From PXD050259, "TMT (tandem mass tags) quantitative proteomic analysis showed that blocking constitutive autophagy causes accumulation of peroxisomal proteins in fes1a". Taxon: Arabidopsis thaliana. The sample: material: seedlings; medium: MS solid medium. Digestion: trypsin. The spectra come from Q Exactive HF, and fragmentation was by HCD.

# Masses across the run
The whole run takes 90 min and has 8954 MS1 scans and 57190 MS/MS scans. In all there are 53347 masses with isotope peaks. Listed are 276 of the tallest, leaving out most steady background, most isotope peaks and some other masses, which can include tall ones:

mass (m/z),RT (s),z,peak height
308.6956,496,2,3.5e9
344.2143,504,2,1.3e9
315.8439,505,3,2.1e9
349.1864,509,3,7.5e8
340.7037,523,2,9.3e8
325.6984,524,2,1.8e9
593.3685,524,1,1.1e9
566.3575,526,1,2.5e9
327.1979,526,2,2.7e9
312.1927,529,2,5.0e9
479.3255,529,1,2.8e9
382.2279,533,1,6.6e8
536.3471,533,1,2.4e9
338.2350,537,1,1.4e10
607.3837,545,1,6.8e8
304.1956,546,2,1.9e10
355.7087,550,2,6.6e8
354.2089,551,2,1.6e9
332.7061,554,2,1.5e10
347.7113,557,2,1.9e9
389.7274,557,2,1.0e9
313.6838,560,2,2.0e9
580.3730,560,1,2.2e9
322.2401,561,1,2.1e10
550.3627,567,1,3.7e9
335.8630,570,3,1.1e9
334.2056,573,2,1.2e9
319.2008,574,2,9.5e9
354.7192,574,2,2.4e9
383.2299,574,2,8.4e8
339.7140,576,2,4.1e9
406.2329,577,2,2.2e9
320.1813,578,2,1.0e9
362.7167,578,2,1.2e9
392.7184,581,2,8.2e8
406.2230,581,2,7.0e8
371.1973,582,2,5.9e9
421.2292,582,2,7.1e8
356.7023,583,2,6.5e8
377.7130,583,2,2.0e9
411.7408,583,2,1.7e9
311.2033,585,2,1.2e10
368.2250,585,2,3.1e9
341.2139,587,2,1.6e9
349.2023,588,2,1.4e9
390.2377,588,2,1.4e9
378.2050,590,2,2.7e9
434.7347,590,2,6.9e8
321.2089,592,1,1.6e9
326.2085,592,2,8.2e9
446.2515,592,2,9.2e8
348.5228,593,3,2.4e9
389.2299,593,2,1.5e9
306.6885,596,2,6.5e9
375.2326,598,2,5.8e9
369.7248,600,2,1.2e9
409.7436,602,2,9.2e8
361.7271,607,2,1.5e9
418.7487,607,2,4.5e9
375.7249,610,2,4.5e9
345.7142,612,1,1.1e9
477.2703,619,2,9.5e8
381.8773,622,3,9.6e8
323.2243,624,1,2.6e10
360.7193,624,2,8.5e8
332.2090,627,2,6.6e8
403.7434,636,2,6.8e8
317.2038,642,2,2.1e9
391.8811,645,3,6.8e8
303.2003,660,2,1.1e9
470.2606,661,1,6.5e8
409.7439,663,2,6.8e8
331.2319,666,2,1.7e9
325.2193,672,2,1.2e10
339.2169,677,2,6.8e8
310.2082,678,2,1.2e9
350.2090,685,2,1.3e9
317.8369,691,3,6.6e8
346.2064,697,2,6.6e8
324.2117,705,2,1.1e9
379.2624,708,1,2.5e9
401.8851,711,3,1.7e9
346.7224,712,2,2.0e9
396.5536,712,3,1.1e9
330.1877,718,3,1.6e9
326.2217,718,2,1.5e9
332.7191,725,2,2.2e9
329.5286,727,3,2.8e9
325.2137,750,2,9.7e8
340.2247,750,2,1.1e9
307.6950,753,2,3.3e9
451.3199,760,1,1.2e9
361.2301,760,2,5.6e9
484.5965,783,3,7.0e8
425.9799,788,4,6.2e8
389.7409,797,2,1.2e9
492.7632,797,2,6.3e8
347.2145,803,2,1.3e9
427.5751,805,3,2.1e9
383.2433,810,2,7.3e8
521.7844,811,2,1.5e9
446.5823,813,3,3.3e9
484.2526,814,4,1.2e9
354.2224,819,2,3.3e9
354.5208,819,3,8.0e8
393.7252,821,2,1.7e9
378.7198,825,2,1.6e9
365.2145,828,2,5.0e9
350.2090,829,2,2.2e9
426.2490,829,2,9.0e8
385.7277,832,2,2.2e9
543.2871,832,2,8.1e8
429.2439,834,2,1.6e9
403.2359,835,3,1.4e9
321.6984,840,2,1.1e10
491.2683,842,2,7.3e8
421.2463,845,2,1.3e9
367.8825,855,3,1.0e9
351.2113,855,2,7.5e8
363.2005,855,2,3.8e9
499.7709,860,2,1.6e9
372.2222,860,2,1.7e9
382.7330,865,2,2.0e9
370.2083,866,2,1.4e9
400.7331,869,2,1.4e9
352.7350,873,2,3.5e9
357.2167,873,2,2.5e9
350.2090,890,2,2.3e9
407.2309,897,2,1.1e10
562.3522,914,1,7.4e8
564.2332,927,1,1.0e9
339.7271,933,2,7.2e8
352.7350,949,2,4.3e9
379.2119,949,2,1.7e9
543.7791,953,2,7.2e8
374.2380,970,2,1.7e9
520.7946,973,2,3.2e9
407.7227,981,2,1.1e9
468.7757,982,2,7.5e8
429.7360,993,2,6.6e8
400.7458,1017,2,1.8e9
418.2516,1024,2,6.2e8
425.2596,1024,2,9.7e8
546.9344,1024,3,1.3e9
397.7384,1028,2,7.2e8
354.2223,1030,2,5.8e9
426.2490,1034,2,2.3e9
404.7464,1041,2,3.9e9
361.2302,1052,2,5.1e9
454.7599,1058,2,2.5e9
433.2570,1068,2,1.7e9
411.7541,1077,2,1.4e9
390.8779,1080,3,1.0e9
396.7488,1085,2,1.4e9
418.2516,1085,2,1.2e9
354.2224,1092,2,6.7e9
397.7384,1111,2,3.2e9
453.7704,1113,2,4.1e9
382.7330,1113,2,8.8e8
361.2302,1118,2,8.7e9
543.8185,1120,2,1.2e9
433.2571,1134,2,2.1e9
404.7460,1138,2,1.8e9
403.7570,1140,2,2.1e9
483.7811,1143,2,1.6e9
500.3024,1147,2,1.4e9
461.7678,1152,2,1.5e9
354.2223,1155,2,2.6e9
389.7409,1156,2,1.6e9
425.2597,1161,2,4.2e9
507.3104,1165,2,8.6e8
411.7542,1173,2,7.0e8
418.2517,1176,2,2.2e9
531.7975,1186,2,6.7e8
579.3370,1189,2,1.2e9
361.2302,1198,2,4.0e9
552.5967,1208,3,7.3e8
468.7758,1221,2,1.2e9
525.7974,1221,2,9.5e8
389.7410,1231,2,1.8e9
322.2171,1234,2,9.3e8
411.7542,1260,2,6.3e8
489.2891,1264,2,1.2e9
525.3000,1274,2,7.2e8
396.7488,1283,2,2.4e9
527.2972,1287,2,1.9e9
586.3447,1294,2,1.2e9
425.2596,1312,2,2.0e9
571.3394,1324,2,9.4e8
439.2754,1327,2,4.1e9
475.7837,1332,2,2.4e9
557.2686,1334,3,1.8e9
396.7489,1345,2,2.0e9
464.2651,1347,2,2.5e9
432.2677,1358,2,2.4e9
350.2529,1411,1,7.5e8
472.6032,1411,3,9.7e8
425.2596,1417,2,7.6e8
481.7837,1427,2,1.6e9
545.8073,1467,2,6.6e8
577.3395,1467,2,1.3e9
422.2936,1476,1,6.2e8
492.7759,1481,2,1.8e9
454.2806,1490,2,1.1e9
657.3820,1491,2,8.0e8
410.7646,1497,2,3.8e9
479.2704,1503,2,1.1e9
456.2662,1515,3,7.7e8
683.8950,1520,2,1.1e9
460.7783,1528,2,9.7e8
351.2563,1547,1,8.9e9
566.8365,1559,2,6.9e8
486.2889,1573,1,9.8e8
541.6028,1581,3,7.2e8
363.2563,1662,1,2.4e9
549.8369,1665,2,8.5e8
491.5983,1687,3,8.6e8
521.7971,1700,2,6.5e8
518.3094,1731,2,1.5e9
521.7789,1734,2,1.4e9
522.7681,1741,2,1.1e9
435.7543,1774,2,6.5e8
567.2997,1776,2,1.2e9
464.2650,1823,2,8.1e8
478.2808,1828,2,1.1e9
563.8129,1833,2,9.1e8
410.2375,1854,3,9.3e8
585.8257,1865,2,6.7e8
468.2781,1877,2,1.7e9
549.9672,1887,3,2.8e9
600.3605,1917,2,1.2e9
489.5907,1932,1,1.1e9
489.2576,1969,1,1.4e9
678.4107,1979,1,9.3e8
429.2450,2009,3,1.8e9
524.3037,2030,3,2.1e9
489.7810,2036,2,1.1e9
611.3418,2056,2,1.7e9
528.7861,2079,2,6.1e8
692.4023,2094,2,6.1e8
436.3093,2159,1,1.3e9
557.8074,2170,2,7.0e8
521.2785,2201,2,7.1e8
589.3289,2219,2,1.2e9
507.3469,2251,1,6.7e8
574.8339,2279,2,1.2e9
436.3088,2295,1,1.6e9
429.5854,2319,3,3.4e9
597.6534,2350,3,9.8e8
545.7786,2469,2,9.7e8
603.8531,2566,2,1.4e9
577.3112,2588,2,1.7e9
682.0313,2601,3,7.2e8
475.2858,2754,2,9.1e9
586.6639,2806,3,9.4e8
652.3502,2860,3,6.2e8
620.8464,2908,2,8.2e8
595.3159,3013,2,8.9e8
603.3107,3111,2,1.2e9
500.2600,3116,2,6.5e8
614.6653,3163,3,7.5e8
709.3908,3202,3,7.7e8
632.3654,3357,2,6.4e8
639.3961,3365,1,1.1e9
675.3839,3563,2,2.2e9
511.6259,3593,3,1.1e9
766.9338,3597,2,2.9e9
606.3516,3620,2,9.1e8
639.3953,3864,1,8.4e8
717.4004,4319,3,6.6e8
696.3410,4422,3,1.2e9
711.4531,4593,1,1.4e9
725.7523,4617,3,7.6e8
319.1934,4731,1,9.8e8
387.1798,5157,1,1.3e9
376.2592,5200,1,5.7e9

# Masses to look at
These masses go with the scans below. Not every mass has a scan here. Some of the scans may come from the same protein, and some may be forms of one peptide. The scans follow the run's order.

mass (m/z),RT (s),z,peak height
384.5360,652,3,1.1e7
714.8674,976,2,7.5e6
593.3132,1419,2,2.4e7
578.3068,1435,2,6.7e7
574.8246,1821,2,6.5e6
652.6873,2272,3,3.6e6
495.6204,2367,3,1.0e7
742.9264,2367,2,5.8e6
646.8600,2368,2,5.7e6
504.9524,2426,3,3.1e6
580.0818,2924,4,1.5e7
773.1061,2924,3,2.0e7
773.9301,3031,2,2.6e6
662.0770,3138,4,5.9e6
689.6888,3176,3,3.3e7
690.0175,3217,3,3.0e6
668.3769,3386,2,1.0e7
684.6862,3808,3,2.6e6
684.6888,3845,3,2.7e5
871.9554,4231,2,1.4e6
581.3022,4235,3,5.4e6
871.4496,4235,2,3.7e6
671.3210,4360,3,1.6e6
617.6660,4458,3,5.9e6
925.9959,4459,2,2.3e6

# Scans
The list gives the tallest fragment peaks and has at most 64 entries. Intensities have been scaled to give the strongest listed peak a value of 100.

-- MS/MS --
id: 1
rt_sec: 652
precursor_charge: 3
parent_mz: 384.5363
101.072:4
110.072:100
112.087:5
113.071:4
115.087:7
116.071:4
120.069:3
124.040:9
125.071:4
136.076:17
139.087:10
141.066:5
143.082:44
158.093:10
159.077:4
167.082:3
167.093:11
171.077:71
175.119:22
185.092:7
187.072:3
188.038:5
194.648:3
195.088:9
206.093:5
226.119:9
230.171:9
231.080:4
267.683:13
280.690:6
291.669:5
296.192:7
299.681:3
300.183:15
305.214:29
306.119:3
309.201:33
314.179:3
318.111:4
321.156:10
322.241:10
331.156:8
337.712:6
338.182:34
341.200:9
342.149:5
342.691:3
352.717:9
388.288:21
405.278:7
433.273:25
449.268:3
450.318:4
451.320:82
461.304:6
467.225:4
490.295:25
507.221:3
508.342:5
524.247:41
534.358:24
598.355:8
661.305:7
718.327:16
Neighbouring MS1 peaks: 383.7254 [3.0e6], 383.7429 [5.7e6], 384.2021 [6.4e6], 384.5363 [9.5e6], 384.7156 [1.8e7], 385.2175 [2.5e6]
Top candidate: [+304.2071]-QGHGEYR selected as M+1
ID confidence: 0.99
Source protein: Thioredoxin domain-containing protein PLP3A (PLP3A, Q6NPL9) (or a close relative)
Ions assigned: 101.072 imm Q, 110.072 imm H, 112.087 imm R-NH3, 136.076 imm Y, 158.093 y1-NH3+, 175.119 y1+, 305.214 whole tag, 314.179 b3++, 321.156 y2-NH3+, 331.156 y5++, 338.182 y2+, 342.691 b4++, 405.278 a1+, 433.273 b1+, 467.225 y3+, 490.295 b2+, 507.221 y4-NH3+, 524.247 y4+, 661.305 y5+, 718.327 y6+

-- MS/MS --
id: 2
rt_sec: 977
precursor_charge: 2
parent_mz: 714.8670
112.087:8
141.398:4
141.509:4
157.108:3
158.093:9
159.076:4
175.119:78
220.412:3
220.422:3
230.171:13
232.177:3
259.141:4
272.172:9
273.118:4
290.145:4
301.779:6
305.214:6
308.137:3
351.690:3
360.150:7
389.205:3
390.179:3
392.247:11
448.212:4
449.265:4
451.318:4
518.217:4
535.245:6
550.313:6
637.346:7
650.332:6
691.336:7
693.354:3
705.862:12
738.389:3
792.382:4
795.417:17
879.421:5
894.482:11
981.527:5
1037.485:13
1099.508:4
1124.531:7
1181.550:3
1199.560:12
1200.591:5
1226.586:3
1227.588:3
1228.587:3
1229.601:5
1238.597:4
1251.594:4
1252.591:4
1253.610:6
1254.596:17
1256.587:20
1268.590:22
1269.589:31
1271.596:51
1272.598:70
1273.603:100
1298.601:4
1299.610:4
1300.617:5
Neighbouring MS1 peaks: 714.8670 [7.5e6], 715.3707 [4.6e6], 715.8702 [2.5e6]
Top candidate: [+304.2071]-SGTSTGVSASDR
ID confidence: 0.99
Source protein: Monofunctional riboflavin biosynthesis protein RIBA 3, chloroplastic (RIBA3, Q9FN89)
Ions assigned: 112.087 imm R-NH3, 157.108 y1-H2O+, 158.093 y1-NH3+, 175.119 y1+, 273.118 y2-NH3+, 290.145 y2+, 305.214 whole tag, 360.150 y3-NH3+, 392.247 b1+, 448.212 y4+, 449.265 b2+, 518.217 y5-NH3+, 535.245 y5+, 550.313 b3+, 637.346 b4+, 691.336 y7+, 705.862 p-H2O++, 738.389 b5+, 792.382 y8+, 795.417 b6+, 879.421 y9+, 894.482 b7+, 981.527 b8+, 1037.485 y11+, 1254.596 b11+

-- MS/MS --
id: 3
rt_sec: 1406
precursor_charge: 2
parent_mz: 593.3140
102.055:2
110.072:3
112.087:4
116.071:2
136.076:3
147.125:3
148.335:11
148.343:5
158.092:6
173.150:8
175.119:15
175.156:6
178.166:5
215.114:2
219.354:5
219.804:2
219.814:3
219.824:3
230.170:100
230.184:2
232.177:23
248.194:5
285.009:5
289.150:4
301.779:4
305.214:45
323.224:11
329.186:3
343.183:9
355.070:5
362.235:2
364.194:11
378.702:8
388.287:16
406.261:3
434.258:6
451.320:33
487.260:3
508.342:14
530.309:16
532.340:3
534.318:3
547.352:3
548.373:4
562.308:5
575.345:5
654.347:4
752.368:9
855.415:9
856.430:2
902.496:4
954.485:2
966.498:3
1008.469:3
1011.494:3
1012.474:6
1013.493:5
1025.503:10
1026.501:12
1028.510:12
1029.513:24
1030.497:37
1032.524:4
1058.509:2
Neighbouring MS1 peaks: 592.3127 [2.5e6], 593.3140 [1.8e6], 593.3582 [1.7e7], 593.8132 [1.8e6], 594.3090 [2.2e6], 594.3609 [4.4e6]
Top candidate: [+304.2071]-EYGSNVGR
ID confidence: 0.65
Could also be: something unlisted (0.35)
Source protein: Jacalin-related lectin 4 (JAL4, Q9LQ31), if the peptide is right
Ions assigned: 102.055 imm E, 112.087 imm R-NH3, 136.076 imm Y, 158.092 y1-NH3+, 175.119 y1+, 215.114 y2-NH3+, 305.214 whole tag, 406.261 a1+, 434.258 b1+, 654.347 b3+, 752.368 y7+, 855.415 b5+, 954.485 b6+, 1011.494 b7+

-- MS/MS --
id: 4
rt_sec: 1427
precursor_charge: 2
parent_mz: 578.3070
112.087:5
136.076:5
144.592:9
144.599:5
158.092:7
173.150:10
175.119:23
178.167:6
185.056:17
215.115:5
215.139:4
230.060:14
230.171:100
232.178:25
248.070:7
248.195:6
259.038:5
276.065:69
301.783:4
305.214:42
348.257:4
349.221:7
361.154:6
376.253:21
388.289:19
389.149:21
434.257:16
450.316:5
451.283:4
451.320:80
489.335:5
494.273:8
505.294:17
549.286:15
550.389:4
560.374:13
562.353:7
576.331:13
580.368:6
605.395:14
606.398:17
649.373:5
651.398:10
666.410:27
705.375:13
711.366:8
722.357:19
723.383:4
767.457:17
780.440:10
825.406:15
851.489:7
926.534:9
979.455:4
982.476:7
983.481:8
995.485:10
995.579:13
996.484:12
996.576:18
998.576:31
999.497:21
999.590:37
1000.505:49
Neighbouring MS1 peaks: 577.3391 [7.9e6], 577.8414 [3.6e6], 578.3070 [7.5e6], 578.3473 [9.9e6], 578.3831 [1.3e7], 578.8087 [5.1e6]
Top candidate: [+304.2071]-EYGGNVGR
ID confidence: 0.90
Source protein: Jacalin-related lectin 4 (JAL4, Q9LQ31)
Ions assigned: 112.087 imm R-NH3, 136.076 imm Y, 158.092 y1-NH3+, 175.119 y1+, 215.115 y2-NH3+, 305.214 whole tag, 434.257 b1+, 711.366 b4+, 722.357 y7+, 825.406 b5+

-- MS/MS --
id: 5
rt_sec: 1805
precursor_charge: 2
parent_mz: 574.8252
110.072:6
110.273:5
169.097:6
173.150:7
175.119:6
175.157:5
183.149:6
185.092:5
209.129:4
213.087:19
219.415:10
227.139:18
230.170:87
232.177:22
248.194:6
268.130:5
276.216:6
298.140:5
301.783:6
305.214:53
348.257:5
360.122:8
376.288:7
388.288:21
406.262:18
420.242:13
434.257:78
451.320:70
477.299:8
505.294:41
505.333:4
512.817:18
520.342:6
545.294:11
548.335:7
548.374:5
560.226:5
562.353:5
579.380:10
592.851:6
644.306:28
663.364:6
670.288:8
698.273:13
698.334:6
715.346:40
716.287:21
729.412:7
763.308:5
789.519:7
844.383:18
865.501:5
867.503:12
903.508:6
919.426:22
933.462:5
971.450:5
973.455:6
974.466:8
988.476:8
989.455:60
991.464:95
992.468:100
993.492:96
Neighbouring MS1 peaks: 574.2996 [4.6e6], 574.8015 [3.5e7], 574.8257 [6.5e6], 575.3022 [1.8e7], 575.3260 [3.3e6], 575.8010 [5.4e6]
Top candidate: no reliable match

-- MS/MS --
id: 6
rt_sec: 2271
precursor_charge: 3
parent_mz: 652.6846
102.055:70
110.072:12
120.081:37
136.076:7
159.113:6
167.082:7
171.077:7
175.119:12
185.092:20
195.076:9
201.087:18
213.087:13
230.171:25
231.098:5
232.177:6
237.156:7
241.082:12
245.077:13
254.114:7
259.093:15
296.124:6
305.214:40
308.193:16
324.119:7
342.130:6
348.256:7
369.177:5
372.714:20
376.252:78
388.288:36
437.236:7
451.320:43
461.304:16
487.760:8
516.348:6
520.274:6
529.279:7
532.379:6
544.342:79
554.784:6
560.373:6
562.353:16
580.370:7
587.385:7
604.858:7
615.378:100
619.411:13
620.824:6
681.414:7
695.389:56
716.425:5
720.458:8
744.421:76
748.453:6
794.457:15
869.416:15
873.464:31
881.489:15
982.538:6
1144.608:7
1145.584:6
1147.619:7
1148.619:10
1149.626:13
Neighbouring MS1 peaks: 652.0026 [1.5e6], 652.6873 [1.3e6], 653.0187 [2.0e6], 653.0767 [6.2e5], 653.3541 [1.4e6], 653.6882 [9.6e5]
Top candidate: [+304.2071]-APAAEETTSVK[+304.2071]ED
ID confidence: 0.99
Source protein: Co-chaperone protein p23-1 (P23-1, Q8L7U4)
Ions assigned: 102.055 imm E, 201.087 int. AE, 213.087 int. ET-H2O, 231.098 int. ET, 241.082 int. EE-H2O, 245.077 y2-H2O+, 259.093 int. EE, 305.214 whole tag, 348.256 a1+, 369.177 int. PAAE, 376.252 b1+, 516.348 a3+, 532.379 int. VK[+304.2071], 544.342 b3+, 562.353 int. K[+304.2071]E, 587.385 a4+, 615.378 b4+, 619.411 int. SVK[+304.2071], 695.389 y3+, 716.425 a5+, 720.458 int. TSVK[+304.2071], 744.421 b5+, 748.453 int. SVK[+304.2071]E, 794.457 y4+, 873.464 b6+, 881.489 y5+, 982.538 y6+

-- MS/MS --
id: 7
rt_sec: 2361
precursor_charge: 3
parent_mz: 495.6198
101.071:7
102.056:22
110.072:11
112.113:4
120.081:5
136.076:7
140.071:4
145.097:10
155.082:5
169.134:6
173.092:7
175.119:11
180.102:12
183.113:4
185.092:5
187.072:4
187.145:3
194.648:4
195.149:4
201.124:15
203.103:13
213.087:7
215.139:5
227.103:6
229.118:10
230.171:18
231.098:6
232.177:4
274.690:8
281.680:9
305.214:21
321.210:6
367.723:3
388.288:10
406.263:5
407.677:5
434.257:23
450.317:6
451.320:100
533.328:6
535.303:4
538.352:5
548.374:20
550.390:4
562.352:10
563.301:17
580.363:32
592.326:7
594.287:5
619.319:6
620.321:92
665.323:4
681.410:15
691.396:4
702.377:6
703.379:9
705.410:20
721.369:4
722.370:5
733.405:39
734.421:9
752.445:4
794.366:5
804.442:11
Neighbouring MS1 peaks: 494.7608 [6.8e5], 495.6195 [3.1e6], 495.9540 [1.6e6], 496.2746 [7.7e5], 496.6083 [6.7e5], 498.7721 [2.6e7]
Top candidate: [+304.2071]-EEGLATEK[+304.2071]
ID confidence: 0.99
Source protein: Co-chaperone protein p23-1 (P23-1, Q8L7U4)
Ions assigned: 102.056 imm E, 145.097 int. AT-CO, 155.082 int. AT-H2O, 173.092 int. AT, 187.072 int. EG, 203.103 int. TE-CO, 213.087 int. TE-H2O, 231.098 int. TE, 281.680 y2-H2O++, 305.214 whole tag, 367.723 y4-H2O++, 406.263 a1+, 434.257 b1+, 451.320 y1+, 535.303 a2+, 562.352 y2-H2O+, 563.301 b2+, 580.363 y2+, 592.326 a3+, 620.321 b3+, 681.410 y3+, 705.410 a4+, 733.405 b4+, 752.445 y4+, 804.442 b5+

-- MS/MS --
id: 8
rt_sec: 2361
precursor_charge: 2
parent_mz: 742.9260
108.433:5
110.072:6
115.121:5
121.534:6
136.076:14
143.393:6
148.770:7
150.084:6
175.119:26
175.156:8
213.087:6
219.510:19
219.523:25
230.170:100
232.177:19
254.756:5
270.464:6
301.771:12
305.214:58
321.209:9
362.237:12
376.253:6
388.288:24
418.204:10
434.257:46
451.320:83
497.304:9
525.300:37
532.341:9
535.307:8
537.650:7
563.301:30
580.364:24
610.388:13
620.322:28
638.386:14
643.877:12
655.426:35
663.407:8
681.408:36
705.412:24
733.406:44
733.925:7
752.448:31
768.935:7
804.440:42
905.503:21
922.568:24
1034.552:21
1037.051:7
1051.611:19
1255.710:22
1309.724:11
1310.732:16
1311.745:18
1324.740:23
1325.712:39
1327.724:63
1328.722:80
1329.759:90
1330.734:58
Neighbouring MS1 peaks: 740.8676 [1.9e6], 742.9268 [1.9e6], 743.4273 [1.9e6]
The same neutral mass as scan 7, at another charge and at about the same time. Shared peaks include scan 7's b2+, b3+, b4+, b5+, y1+, y2+, y3+ and y4+.
Top candidate: [+304.2071]-EEGLATEK[+304.2071]
ID confidence: 0.99
Source protein: Co-chaperone protein p23-1 (P23-1, Q8L7U4)
Ions assigned: 305.214 whole tag, 434.257 b1+, 451.320 y1+, 535.307 a2+, 563.301 b2+, 580.364 y2+, 620.322 b3+, 663.407 y3-H2O+, 681.408 y3+, 705.412 a4+, 733.406 b4+, 733.925 p-H2O++, 752.448 y4+, 804.440 b5+, 905.503 b6+, 922.568 y6+, 1051.611 y7+

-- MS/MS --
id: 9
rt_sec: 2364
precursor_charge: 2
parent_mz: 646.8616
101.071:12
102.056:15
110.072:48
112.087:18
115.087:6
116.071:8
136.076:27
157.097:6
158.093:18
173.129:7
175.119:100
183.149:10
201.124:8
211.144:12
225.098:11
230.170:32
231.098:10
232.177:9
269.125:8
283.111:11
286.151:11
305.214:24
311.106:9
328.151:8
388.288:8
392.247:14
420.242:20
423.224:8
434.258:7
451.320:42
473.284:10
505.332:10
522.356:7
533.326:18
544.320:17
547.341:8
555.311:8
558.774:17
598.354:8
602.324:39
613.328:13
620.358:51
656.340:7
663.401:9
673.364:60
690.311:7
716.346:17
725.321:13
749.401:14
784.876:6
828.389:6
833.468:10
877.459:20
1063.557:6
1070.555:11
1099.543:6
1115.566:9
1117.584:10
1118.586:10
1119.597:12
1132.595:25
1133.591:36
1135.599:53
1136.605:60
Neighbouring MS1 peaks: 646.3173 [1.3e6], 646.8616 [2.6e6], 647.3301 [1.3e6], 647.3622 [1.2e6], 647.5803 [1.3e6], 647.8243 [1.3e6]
Top candidate: [+304.2071]-SLDEQLQR
ID confidence: 0.90
Source protein: Serine/threonine-protein kinase 54 (CBC1, Q9SSA4)
Ions assigned: 101.071 imm Q, 102.056 imm E, 112.087 imm R-NH3, 158.093 y1-NH3+, 175.119 y1+, 286.151 y2-NH3+, 305.214 whole tag, 392.247 b1+, 505.332 b2+, 544.320 y4+, 620.358 b3+, 656.340 y5-NH3+, 673.364 y5+, 749.401 b4+, 877.459 b5+

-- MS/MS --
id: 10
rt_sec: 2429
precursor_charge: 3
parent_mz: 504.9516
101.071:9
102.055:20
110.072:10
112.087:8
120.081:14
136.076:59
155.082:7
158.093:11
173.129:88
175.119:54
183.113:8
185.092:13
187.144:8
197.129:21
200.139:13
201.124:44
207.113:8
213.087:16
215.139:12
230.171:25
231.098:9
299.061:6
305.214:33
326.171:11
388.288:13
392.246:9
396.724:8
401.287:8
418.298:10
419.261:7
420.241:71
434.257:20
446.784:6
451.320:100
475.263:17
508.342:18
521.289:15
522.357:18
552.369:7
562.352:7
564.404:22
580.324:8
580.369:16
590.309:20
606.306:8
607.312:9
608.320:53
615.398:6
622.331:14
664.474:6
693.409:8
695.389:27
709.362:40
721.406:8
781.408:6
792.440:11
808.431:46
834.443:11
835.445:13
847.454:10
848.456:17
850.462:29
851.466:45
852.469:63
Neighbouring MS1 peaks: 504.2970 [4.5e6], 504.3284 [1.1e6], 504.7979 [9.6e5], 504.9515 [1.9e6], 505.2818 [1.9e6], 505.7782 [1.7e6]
Top candidate: [+304.2071]-ESSIPDEK[+304.2071]
ID confidence: 0.95
Source protein: At5g46840 (MZA15.26, Q9LUK6)
Ions assigned: 102.055 imm E, 305.214 whole tag, 326.171 int. IPD, 396.724 y4++, 434.257 b1+, 451.320 y1+, 521.289 b2+, 562.352 y2-H2O+, 580.324 a3+, 590.309 b3-H2O+, 608.320 b3+, 693.409 a4+, 695.389 y3+, 721.406 b4+, 792.440 y4+

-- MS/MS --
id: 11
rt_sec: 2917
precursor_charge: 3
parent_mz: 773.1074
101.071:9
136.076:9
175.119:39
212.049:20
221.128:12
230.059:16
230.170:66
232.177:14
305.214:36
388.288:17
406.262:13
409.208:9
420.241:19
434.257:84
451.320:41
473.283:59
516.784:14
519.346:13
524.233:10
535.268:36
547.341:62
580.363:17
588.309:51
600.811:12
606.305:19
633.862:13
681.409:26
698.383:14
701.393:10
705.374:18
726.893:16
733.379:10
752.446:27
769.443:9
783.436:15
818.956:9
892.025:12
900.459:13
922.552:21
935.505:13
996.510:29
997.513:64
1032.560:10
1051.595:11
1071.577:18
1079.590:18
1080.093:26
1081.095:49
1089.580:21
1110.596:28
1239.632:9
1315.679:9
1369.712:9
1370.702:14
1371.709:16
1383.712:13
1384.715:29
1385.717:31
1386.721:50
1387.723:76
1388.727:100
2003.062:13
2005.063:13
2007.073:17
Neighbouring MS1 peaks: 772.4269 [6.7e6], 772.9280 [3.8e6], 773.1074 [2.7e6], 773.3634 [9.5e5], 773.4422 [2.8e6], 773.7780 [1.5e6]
Relative to scan 7, this peptide measures about 832.46 Da heavier. The peaks in common include that scan's y1+, y2+, y3+ and y4+.
Top candidate: [+304.2071]-DDAVK[+304.2071]EEGLATEK[+304.2071]
ID confidence: 0.99
Source protein: Co-chaperone protein p23-1 (P23-1, Q8L7U4)
Ions assigned: 305.214 whole tag, 420.241 b1+, 451.320 y1+, 535.268 b2+, 580.363 y2+, 606.305 b3+, 633.862 b6++, 681.409 y3+, 698.383 b7++, 705.374 b4+, 726.893 b8++, 752.446 y4+, 783.436 b9++, 818.956 b10++, 892.025 y11++, 922.552 y6+, 1051.595 y7+

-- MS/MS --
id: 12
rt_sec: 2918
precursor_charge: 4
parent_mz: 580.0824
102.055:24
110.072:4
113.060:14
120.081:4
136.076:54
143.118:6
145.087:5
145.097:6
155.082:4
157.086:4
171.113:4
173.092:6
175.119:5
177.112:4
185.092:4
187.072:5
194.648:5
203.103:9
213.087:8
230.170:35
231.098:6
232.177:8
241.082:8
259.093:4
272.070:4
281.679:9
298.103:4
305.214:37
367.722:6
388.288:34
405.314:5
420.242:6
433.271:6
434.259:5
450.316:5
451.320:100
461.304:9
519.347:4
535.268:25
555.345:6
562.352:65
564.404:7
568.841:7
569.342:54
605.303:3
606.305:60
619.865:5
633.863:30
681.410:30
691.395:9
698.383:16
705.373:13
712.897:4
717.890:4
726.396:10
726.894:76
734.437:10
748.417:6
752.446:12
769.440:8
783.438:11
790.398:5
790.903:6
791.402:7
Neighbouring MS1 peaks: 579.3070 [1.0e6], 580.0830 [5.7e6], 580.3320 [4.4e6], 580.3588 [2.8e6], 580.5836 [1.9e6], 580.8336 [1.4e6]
Same neutral mass as scan 11, at another charge and at about the same time. Recurring here: that scan's b4+, b6++, b7++, b8++, b9++, y1+, y3+ and y4+.
Top candidate: [+304.2071]-DDAVK[+304.2071]EEGLATEK[+304.2071]
ID confidence: 0.99
Source protein: Co-chaperone protein p23-1 (P23-1, Q8L7U4)
Ions assigned: 102.055 imm E, 143.118 int. AV-CO, 145.097 int. AT-CO, 155.082 int. AT-H2O, 171.113 int. AV, 173.092 int. AT, 187.072 int. DA, 203.103 int. TE-CO, 213.087 int. TE-H2O, 231.098 int. TE, 241.082 int. EE-H2O, 259.093 int. EE, 281.679 y2-H2O++, 305.214 whole tag, 367.722 y4-H2O++, 420.242 b1+, 433.271 y5++, 451.320 y1+, 535.268 b2+, 562.352 y2-H2O+, 569.342 b5++, 606.305 b3+, 633.863 b6++, 681.410 y3+, 691.395 int. K[+304.2071]EE, 698.383 b7++, 705.373 b4+, 717.890 b8-H2O++, 726.894 b8++, 734.437 y4-H2O+, 748.417 int. K[+304.2071]EEG, 752.446 y4+, 783.438 b9++

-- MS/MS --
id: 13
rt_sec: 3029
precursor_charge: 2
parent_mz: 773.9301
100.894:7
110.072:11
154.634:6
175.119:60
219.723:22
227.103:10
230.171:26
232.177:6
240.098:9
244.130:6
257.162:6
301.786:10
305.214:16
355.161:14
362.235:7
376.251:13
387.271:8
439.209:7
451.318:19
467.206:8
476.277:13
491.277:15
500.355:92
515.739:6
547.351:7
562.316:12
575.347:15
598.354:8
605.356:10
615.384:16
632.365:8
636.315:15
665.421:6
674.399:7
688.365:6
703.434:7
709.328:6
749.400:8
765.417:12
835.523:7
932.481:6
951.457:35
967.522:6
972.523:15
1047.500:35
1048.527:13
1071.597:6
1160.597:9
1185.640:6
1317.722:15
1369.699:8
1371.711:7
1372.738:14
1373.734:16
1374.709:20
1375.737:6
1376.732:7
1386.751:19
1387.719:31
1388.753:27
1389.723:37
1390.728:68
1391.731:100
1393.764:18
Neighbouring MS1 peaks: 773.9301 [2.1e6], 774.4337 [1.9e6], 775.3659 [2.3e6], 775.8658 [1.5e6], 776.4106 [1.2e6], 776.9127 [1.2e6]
Top candidate: [+304.2071]-GNVGNGEDILVR
ID confidence: 0.99
Source protein: Monofunctional riboflavin biosynthesis protein RIBA 3, chloroplastic (RIBA3, Q9FN89)
Ions assigned: 175.119 y1+, 257.162 y2-NH3+, 305.214 whole tag, 362.235 b1+, 387.271 y3+, 476.277 b2+, 500.355 y4+, 547.351 a3+, 575.347 b3+, 598.354 y5-NH3+, 615.384 y5+, 632.365 b4+, 765.417 p-NH3++, 932.481 b7+, 972.523 y9+, 1047.500 b8+, 1071.597 y10+, 1160.597 b9+, 1185.640 y11+, 1372.738 b11+, 1373.734 b11+ M+1

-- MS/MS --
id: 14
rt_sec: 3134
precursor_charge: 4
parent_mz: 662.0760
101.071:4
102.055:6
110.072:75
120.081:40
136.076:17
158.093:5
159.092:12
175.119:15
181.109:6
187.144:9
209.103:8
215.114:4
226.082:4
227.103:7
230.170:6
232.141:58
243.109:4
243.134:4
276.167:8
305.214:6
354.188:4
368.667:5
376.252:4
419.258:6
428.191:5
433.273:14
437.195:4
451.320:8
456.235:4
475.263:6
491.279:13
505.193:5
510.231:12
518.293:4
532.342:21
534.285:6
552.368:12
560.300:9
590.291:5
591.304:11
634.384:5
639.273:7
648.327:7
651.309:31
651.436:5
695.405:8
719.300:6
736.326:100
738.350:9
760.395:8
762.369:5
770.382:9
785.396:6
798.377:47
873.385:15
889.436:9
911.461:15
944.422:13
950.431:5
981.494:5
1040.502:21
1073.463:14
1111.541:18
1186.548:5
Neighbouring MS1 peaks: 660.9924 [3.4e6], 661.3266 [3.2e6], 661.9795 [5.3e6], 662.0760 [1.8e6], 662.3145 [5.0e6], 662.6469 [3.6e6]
Top candidate: [+304.2071]-GGN[+0.9840]GGNQWDDLADHDHVTK[+304.2071]
ID confidence: 0.90
Source protein: Jacalin-related lectin 4 (JAL4, Q9LQ31)
Ions assigned: 101.071 imm Q, 110.072 imm H, 159.092 imm W, 305.214 whole tag, 419.258 b2+, 451.320 y1+, 534.285 b3+, 552.368 y2+, 591.304 b4+, 648.327 b5+, 651.436 y3+, 762.369 b6+, 785.396 y11++

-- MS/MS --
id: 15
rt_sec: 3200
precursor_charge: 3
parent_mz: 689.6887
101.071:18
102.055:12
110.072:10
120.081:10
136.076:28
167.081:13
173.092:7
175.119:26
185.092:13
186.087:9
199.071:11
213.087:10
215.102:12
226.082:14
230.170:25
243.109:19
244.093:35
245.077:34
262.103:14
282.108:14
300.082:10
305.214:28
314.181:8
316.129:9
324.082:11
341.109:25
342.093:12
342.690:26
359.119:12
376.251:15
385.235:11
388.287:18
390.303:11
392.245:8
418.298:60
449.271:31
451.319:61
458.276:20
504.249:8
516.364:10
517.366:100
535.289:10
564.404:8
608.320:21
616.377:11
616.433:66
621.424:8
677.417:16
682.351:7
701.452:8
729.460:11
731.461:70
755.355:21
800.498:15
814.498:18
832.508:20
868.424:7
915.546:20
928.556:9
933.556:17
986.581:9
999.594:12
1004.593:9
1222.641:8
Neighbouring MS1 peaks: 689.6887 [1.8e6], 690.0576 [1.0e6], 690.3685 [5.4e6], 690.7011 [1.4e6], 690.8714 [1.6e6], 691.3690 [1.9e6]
Top candidate: [+304.2071]-TSDM[+15.9949]IGYDENGLK[+304.2071]
ID confidence: 0.75
Could also be: something unlisted (0.25)
Source protein: Jacalin-related lectin 4 (JAL4, Q9LQ31), if the peptide is right
Ions assigned: 102.055 imm E, 136.076 imm Y, 305.214 whole tag, 451.319 y1+, 564.404 y2+, 608.320 b3+, 621.424 y3+, 755.355 b4+

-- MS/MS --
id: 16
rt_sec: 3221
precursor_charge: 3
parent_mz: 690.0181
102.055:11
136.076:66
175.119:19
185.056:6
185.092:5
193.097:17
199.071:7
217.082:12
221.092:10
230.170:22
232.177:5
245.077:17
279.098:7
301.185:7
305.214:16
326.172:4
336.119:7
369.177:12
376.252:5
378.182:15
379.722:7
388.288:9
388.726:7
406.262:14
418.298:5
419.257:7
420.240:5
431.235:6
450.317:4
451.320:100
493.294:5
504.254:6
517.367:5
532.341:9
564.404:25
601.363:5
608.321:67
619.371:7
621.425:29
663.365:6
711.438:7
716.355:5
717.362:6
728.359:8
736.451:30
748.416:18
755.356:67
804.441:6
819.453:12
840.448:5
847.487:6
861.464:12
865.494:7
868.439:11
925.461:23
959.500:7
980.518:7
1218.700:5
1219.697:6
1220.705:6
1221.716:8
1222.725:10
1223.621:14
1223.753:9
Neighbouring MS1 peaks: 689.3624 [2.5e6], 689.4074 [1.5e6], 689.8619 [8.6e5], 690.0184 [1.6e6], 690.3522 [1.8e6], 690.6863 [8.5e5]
Top candidate: [+304.2071]-TSDM[+15.9949]IGYDEN[+0.9840]GLK[+304.2071]
ID confidence: 0.99
Source protein: Jacalin-related lectin 4 (JAL4, Q9LQ31)
Ions assigned: 102.055 imm E, 136.076 imm Y, 193.097 int. GY-CO, 217.082 int. DE-CO, 221.092 int. GY, 245.077 int. DE, 279.098 int. YD, 305.214 whole tag, 336.119 int. GYD, 406.262 b1+, 451.320 y1+, 493.294 b2+, 564.404 y2+, 608.321 b3+, 621.425 y3+, 736.451 y4+, 755.356 b4+, 804.441 b5-CH4SO+, 840.448 a5+, 847.487 y5-H2O+, 861.464 b6-CH4SO+, 865.494 y5+, 868.439 b5+, 925.461 b6+, 980.518 y6+

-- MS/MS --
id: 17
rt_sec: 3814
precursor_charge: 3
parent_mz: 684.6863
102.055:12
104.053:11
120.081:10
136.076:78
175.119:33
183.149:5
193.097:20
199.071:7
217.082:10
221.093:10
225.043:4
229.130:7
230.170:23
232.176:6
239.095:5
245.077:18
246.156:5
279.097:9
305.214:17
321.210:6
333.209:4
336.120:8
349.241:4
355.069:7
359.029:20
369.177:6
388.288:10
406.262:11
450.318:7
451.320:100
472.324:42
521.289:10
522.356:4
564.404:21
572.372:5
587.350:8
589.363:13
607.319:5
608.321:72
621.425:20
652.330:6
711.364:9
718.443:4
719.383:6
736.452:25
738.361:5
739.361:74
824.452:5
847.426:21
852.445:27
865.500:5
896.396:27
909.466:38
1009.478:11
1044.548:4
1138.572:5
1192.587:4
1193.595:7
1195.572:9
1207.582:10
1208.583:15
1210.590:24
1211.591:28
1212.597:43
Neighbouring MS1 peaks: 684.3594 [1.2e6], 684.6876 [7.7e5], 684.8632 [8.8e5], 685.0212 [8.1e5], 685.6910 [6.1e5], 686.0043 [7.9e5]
Relative to scan 16, this peptide measures about 16.00 Da lighter. Shared peaks include scan 16's b1+, b3+, y1+, y2+, y3+, y4+ and y5+. Moved by the same mass: scan 16's b4+ to 739.361, b5+ to 852.445, b6+ to 909.466.
Top candidate: [+304.2071]-TSDMIGYDEN[+0.9840]GLK[+304.2071]
ID confidence: 0.99
Source protein: Jacalin-related lectin 4 (JAL4, Q9LQ31)
Ions assigned: 102.055 imm E, 104.053 imm M, 136.076 imm Y, 193.097 int. GY-CO, 217.082 int. DE-CO, 221.093 int. GY, 245.077 int. DE, 279.097 int. YD, 305.214 whole tag, 336.120 int. GYD, 406.262 b1+, 451.320 y1+, 564.404 y2+, 608.321 b3+, 621.425 y3+, 711.364 a4+, 718.443 y4-H2O+, 736.452 y4+, 739.361 b4+, 824.452 a5+, 852.445 b5+, 865.500 y5+, 909.466 b6+

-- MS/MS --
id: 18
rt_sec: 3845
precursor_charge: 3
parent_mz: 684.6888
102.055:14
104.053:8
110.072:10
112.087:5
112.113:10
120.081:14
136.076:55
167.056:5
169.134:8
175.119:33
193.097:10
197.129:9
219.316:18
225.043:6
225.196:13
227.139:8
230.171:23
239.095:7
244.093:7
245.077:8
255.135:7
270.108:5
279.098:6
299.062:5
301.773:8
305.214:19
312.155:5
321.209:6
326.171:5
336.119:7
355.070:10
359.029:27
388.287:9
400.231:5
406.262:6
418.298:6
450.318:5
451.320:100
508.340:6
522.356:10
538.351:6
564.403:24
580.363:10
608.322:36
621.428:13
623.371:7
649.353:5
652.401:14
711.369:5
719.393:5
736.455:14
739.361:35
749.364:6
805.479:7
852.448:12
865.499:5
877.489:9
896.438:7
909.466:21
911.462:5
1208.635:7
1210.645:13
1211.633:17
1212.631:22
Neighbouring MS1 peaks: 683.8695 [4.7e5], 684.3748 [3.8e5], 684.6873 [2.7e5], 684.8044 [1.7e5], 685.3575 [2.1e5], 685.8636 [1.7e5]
Same precursor as scan 17. Recurring here: scan 17's b4+, b5+, b6+, y1+, y2+, y3+, y4+ and y5+.
Top candidate: [+304.2071]-TSDMIGYDEN[+0.9840]GLK[+304.2071]
ID confidence: 0.99
Source protein: Jacalin-related lectin 4 (JAL4, Q9LQ31)
Ions assigned: 102.055 imm E, 104.053 imm M, 136.076 imm Y, 305.214 whole tag, 336.119 int. GYD, 406.262 b1+, 451.320 y1+, 564.403 y2+, 608.322 b3+, 621.428 y3+, 711.369 a4+, 736.455 y4+, 739.361 b4+, 852.448 b5+, 865.499 y5+, 909.466 b6+

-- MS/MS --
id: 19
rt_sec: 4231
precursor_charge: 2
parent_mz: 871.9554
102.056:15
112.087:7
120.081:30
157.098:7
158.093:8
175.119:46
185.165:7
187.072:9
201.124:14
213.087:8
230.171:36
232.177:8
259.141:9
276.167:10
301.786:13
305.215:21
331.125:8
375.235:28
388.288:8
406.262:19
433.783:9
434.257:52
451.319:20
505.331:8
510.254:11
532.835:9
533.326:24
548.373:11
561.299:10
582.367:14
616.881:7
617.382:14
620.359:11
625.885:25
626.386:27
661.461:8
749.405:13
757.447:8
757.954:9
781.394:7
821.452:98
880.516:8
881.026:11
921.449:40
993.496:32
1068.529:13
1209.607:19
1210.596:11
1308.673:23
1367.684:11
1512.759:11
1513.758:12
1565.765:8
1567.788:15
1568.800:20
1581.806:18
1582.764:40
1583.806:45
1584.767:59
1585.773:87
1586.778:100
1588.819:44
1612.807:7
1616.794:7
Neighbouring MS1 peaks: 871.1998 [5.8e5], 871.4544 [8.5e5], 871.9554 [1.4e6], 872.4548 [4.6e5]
Top candidate: [+304.2071]-EVSEGDFLGEVTR selected as M+1
ID confidence: 0.99
Source protein: Thioredoxin domain-containing protein PLP3A (PLP3A, Q6NPL9) (or a close relative)
Ions assigned: 102.056 imm E, 112.087 imm R-NH3, 120.081 imm F, 158.093 y1-NH3+, 175.119 y1+, 259.141 y2-NH3+, 276.167 y2+, 305.215 whole tag, 375.235 y3+, 406.262 a1+, 434.257 b1+, 505.331 a2+, 533.326 b2+, 561.299 y5+, 620.359 b3+, 749.405 b4+, 821.452 y7+, 921.449 b6+, 993.496 y9+, 1567.788 b12+, 1568.800 b12+ M+1

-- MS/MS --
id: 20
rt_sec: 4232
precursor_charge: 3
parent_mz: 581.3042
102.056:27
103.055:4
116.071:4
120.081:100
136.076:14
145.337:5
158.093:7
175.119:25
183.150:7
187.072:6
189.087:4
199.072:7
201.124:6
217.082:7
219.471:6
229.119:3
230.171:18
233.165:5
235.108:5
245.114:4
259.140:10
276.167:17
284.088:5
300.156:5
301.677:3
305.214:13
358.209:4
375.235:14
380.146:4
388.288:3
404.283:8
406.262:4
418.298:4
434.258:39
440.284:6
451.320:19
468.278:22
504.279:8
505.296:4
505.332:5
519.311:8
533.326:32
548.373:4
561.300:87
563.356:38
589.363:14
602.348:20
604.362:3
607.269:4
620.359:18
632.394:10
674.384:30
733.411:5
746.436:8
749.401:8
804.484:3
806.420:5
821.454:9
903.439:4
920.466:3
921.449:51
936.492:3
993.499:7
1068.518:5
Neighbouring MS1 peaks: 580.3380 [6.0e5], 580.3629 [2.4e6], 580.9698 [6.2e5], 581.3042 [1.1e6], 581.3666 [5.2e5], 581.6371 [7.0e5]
Top candidate: [+304.2071]-EVSEGDFLGEVTR
ID confidence: 0.99
Source protein: Thioredoxin domain-containing protein PLP3A (PLP3A, Q6NPL9) (or a close relative)
Ions assigned: 102.056 imm E, 120.081 imm F, 158.093 y1-NH3+, 175.119 y1+, 187.072 int. EG, 189.087 int. SE-CO, 199.072 int. SE-H2O, 201.124 int. VT, 217.082 int. SE, 229.119 int. EV, 259.140 y2-NH3+, 276.167 y2+, 300.156 int. LGE, 305.214 whole tag, 358.209 y3-NH3+, 375.235 y3+, 406.262 a1+, 434.258 b1+, 504.279 y4+, 505.332 a2+, 533.326 b2+, 561.300 y5+, 602.348 b3-H2O+, 620.359 b3+, 674.384 y6+, 749.401 b4+, 806.420 b5+, 821.454 y7+, 903.439 b6-H2O+, 921.449 b6+, 993.499 y9+, 1068.518 b7+

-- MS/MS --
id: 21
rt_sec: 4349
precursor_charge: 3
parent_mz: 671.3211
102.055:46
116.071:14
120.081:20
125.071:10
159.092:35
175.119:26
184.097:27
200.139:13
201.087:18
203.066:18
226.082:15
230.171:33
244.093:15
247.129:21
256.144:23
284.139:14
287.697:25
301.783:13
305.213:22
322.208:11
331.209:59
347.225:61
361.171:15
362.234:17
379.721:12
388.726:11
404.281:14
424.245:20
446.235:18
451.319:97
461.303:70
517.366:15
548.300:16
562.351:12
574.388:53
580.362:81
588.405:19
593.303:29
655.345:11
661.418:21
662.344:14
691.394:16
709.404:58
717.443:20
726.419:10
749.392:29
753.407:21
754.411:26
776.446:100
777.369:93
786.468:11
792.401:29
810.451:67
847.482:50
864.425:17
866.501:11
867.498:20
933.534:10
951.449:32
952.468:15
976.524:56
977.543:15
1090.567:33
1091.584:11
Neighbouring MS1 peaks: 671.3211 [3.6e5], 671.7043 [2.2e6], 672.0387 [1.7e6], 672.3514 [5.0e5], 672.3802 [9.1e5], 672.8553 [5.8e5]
Top candidate: [+304.2071]-GGEGGDPWSDGVFN[+0.9840]GVR selected as M+1
ID confidence: 0.45
Could also be: something unlisted (0.55)
Source protein: Jacalin-related lectin 4 (JAL4, Q9LQ31), if the peptide is right
Ions assigned: 102.055 imm E, 120.081 imm F, 159.092 imm W, 175.119 y1+, 226.082 int. GEG-H2O, 244.093 int. GEG, 305.213 whole tag, 331.209 y3+, 362.234 b1+, 446.235 y4+, 548.300 b3+, 593.303 y5+, 662.344 b5+, 749.392 y7+, 777.369 b6+, 864.425 y8+, 951.449 y9+

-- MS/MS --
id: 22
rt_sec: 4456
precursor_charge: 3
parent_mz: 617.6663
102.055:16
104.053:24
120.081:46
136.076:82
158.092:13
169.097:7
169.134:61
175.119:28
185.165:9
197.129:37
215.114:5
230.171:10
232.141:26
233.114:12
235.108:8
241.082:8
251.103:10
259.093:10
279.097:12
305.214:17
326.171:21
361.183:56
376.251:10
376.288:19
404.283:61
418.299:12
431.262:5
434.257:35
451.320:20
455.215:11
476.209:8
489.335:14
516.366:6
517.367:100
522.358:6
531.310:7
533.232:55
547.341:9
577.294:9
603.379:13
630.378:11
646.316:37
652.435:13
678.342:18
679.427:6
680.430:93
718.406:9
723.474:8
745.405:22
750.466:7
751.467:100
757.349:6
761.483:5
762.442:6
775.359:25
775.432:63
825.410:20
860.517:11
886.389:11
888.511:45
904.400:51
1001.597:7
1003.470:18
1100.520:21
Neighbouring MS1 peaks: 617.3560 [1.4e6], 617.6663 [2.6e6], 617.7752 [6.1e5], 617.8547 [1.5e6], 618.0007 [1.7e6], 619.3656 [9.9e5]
Top candidate: [+304.2071]-VLYAPVEEIGDEGR
ID confidence: 0.99
Source protein: K Homology domain-containing protein (At3g16230, A0A384KSP6)
Ions assigned: 102.055 imm E, 136.076 imm Y, 158.092 y1-NH3+, 169.097 int. AP, 169.134 int. PV-CO, 175.119 y1+, 197.129 int. PV, 215.114 y2-NH3+, 232.141 y2+, 235.108 int. YA, 241.082 int. EE-H2O, 259.093 int. EE, 305.214 whole tag, 326.171 int. PVE, 361.183 y3+, 376.288 a1+, 404.283 b1+, 455.215 int. PVEE, 476.209 y4+, 517.367 b2+, 533.232 y5+, 646.316 y6+, 652.435 a3+, 680.430 b3+, 723.474 a4+, 751.467 b4+, 757.349 y7-H2O+, 775.359 y7+, 886.389 y8-H2O+, 904.400 y8+, 1003.470 y9+, 1100.520 y10+

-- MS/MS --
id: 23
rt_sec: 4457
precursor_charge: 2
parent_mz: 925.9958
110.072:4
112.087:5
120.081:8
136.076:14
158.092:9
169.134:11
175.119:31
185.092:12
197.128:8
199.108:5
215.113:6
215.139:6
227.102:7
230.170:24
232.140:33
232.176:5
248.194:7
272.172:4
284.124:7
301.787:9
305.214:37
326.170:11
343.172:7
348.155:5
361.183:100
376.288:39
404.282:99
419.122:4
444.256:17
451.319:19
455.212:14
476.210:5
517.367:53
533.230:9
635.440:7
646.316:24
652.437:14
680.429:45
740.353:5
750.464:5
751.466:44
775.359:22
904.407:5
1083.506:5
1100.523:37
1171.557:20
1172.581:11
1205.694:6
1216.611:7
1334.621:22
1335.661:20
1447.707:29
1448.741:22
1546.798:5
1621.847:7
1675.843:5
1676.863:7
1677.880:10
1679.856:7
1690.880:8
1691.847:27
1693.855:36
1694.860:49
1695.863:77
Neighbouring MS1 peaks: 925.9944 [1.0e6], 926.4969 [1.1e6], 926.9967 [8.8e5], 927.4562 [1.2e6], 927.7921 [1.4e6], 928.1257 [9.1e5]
Same neutral mass as scan 22, at another charge and at about the same time. The peaks in common include that scan's y2+, y3+, y4+, y5+, y6+, y7+, y8+ and y10+.
Top candidate: [+304.2071]-VLYAPVEEIGDEGR
ID confidence: 0.99
Source protein: K Homology domain-containing protein (At3g16230, A0A384KSP6)
Ions assigned: 112.087 imm R-NH3, 136.076 imm Y, 158.092 y1-NH3+, 169.134 int. PV-CO, 175.119 y1+, 197.128 int. PV, 215.113 y2-NH3+, 232.140 y2+, 305.214 whole tag, 326.170 int. PVE, 343.172 y3-H2O+, 361.183 y3+, 376.288 a1+, 404.282 b1+, 455.212 int. PVEE, 476.210 y4+, 517.367 b2+, 533.230 y5+, 646.316 y6+, 652.437 a3+, 680.429 b3+, 751.466 b4+, 775.359 y7+, 904.407 y8+, 1100.523 y10+, 1171.557 y11+, 1334.621 y12+, 1447.707 y13+, 1676.863 b13+, 1677.880 b13+ M+1

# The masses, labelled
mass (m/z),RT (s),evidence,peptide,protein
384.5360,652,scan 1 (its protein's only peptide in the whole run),[+304.2071]-QGHGEYR selected as M+1,PLP3A (or a close relative) (rests on one peptide)
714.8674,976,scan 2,[+304.2071]-SGTSTGVSASDR,RIBA3
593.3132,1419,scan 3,[+304.2071]-EYGSNVGR (uncertain),"JAL4, if the peptide is right"
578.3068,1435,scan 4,[+304.2071]-EYGGNVGR,JAL4
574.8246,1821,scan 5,unknown,-
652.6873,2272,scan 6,[+304.2071]-APAAEETTSVK[+304.2071]ED,P23-1
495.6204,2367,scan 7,[+304.2071]-EEGLATEK[+304.2071],P23-1
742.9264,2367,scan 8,[+304.2071]-EEGLATEK[+304.2071],P23-1
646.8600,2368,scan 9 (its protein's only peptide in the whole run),[+304.2071]-SLDEQLQR,CBC1 (rests on one peptide)
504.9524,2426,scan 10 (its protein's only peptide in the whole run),[+304.2071]-ESSIPDEK[+304.2071],MZA15.26 (rests on one peptide)
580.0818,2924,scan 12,[+304.2071]-DDAVK[+304.2071]EEGLATEK[+304.2071],P23-1
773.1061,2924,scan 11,[+304.2071]-DDAVK[+304.2071]EEGLATEK[+304.2071],P23-1
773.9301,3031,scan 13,[+304.2071]-GNVGNGEDILVR,RIBA3
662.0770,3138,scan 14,[+304.2071]-GGN[+0.9840]GGNQWDDLADHDHVTK[+304.2071],JAL4
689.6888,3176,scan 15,[+304.2071]-TSDM[+15.9949]IGYDENGLK[+304.2071] (uncertain),"JAL4, if the peptide is right"
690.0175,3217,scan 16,[+304.2071]-TSDM[+15.9949]IGYDEN[+0.9840]GLK[+304.2071],JAL4
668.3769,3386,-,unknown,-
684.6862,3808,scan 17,[+304.2071]-TSDMIGYDEN[+0.9840]GLK[+304.2071],JAL4
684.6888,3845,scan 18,[+304.2071]-TSDMIGYDEN[+0.9840]GLK[+304.2071],JAL4
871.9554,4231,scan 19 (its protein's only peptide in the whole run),[+304.2071]-EVSEGDFLGEVTR selected as M+1,PLP3A (or a close relative) (rests on one peptide)
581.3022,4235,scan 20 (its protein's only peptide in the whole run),[+304.2071]-EVSEGDFLGEVTR,PLP3A (or a close relative) (rests on one peptide)
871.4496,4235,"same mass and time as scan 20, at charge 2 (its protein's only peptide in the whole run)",[+304.2071]-EVSEGDFLGEVTR,PLP3A (or a close relative) (rests on one peptide)
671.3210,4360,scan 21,[+304.2071]-GGEGGDPWSDGVFN[+0.9840]GVR selected as M+1 (only a guess),"JAL4, if the peptide is right"
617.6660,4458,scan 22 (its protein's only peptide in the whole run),[+304.2071]-VLYAPVEEIGDEGR,K Homology domain-containing protein (A0A384KSP6) (rests on one peptide)
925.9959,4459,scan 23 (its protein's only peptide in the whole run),[+304.2071]-VLYAPVEEIGDEGR,K Homology domain-containing protein (A0A384KSP6) (rests on one peptide)

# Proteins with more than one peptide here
- Scans 1, 19 and 20: 2 peptides of Thioredoxin domain-containing protein PLP3A (PLP3A, Q6NPL9). These scans cover residues 81-100 of its 230 residues. Each could also come from a close relative.
- Scans 2 and 13: 2 peptides of Monofunctional riboflavin biosynthesis protein RIBA 3, chloroplastic (RIBA3, Q9FN89). These scans cover residues 193-204 and 342-353 of its 509 residues.
- Scans 4, 14, 16, 17 and 18: 3 peptides of Jacalin-related lectin 4 (JAL4, Q9LQ31). These scans cover residues 106-118, 314-332 and 503-510 of its 745 residues. Scans 3, 15 and 21 may belong here too.
- Scans 6, 7, 8, 11 and 12: 3 peptides of Co-chaperone protein p23-1 (P23-1, Q8L7U4). These scans cover residues 215-240 of its 241 residues.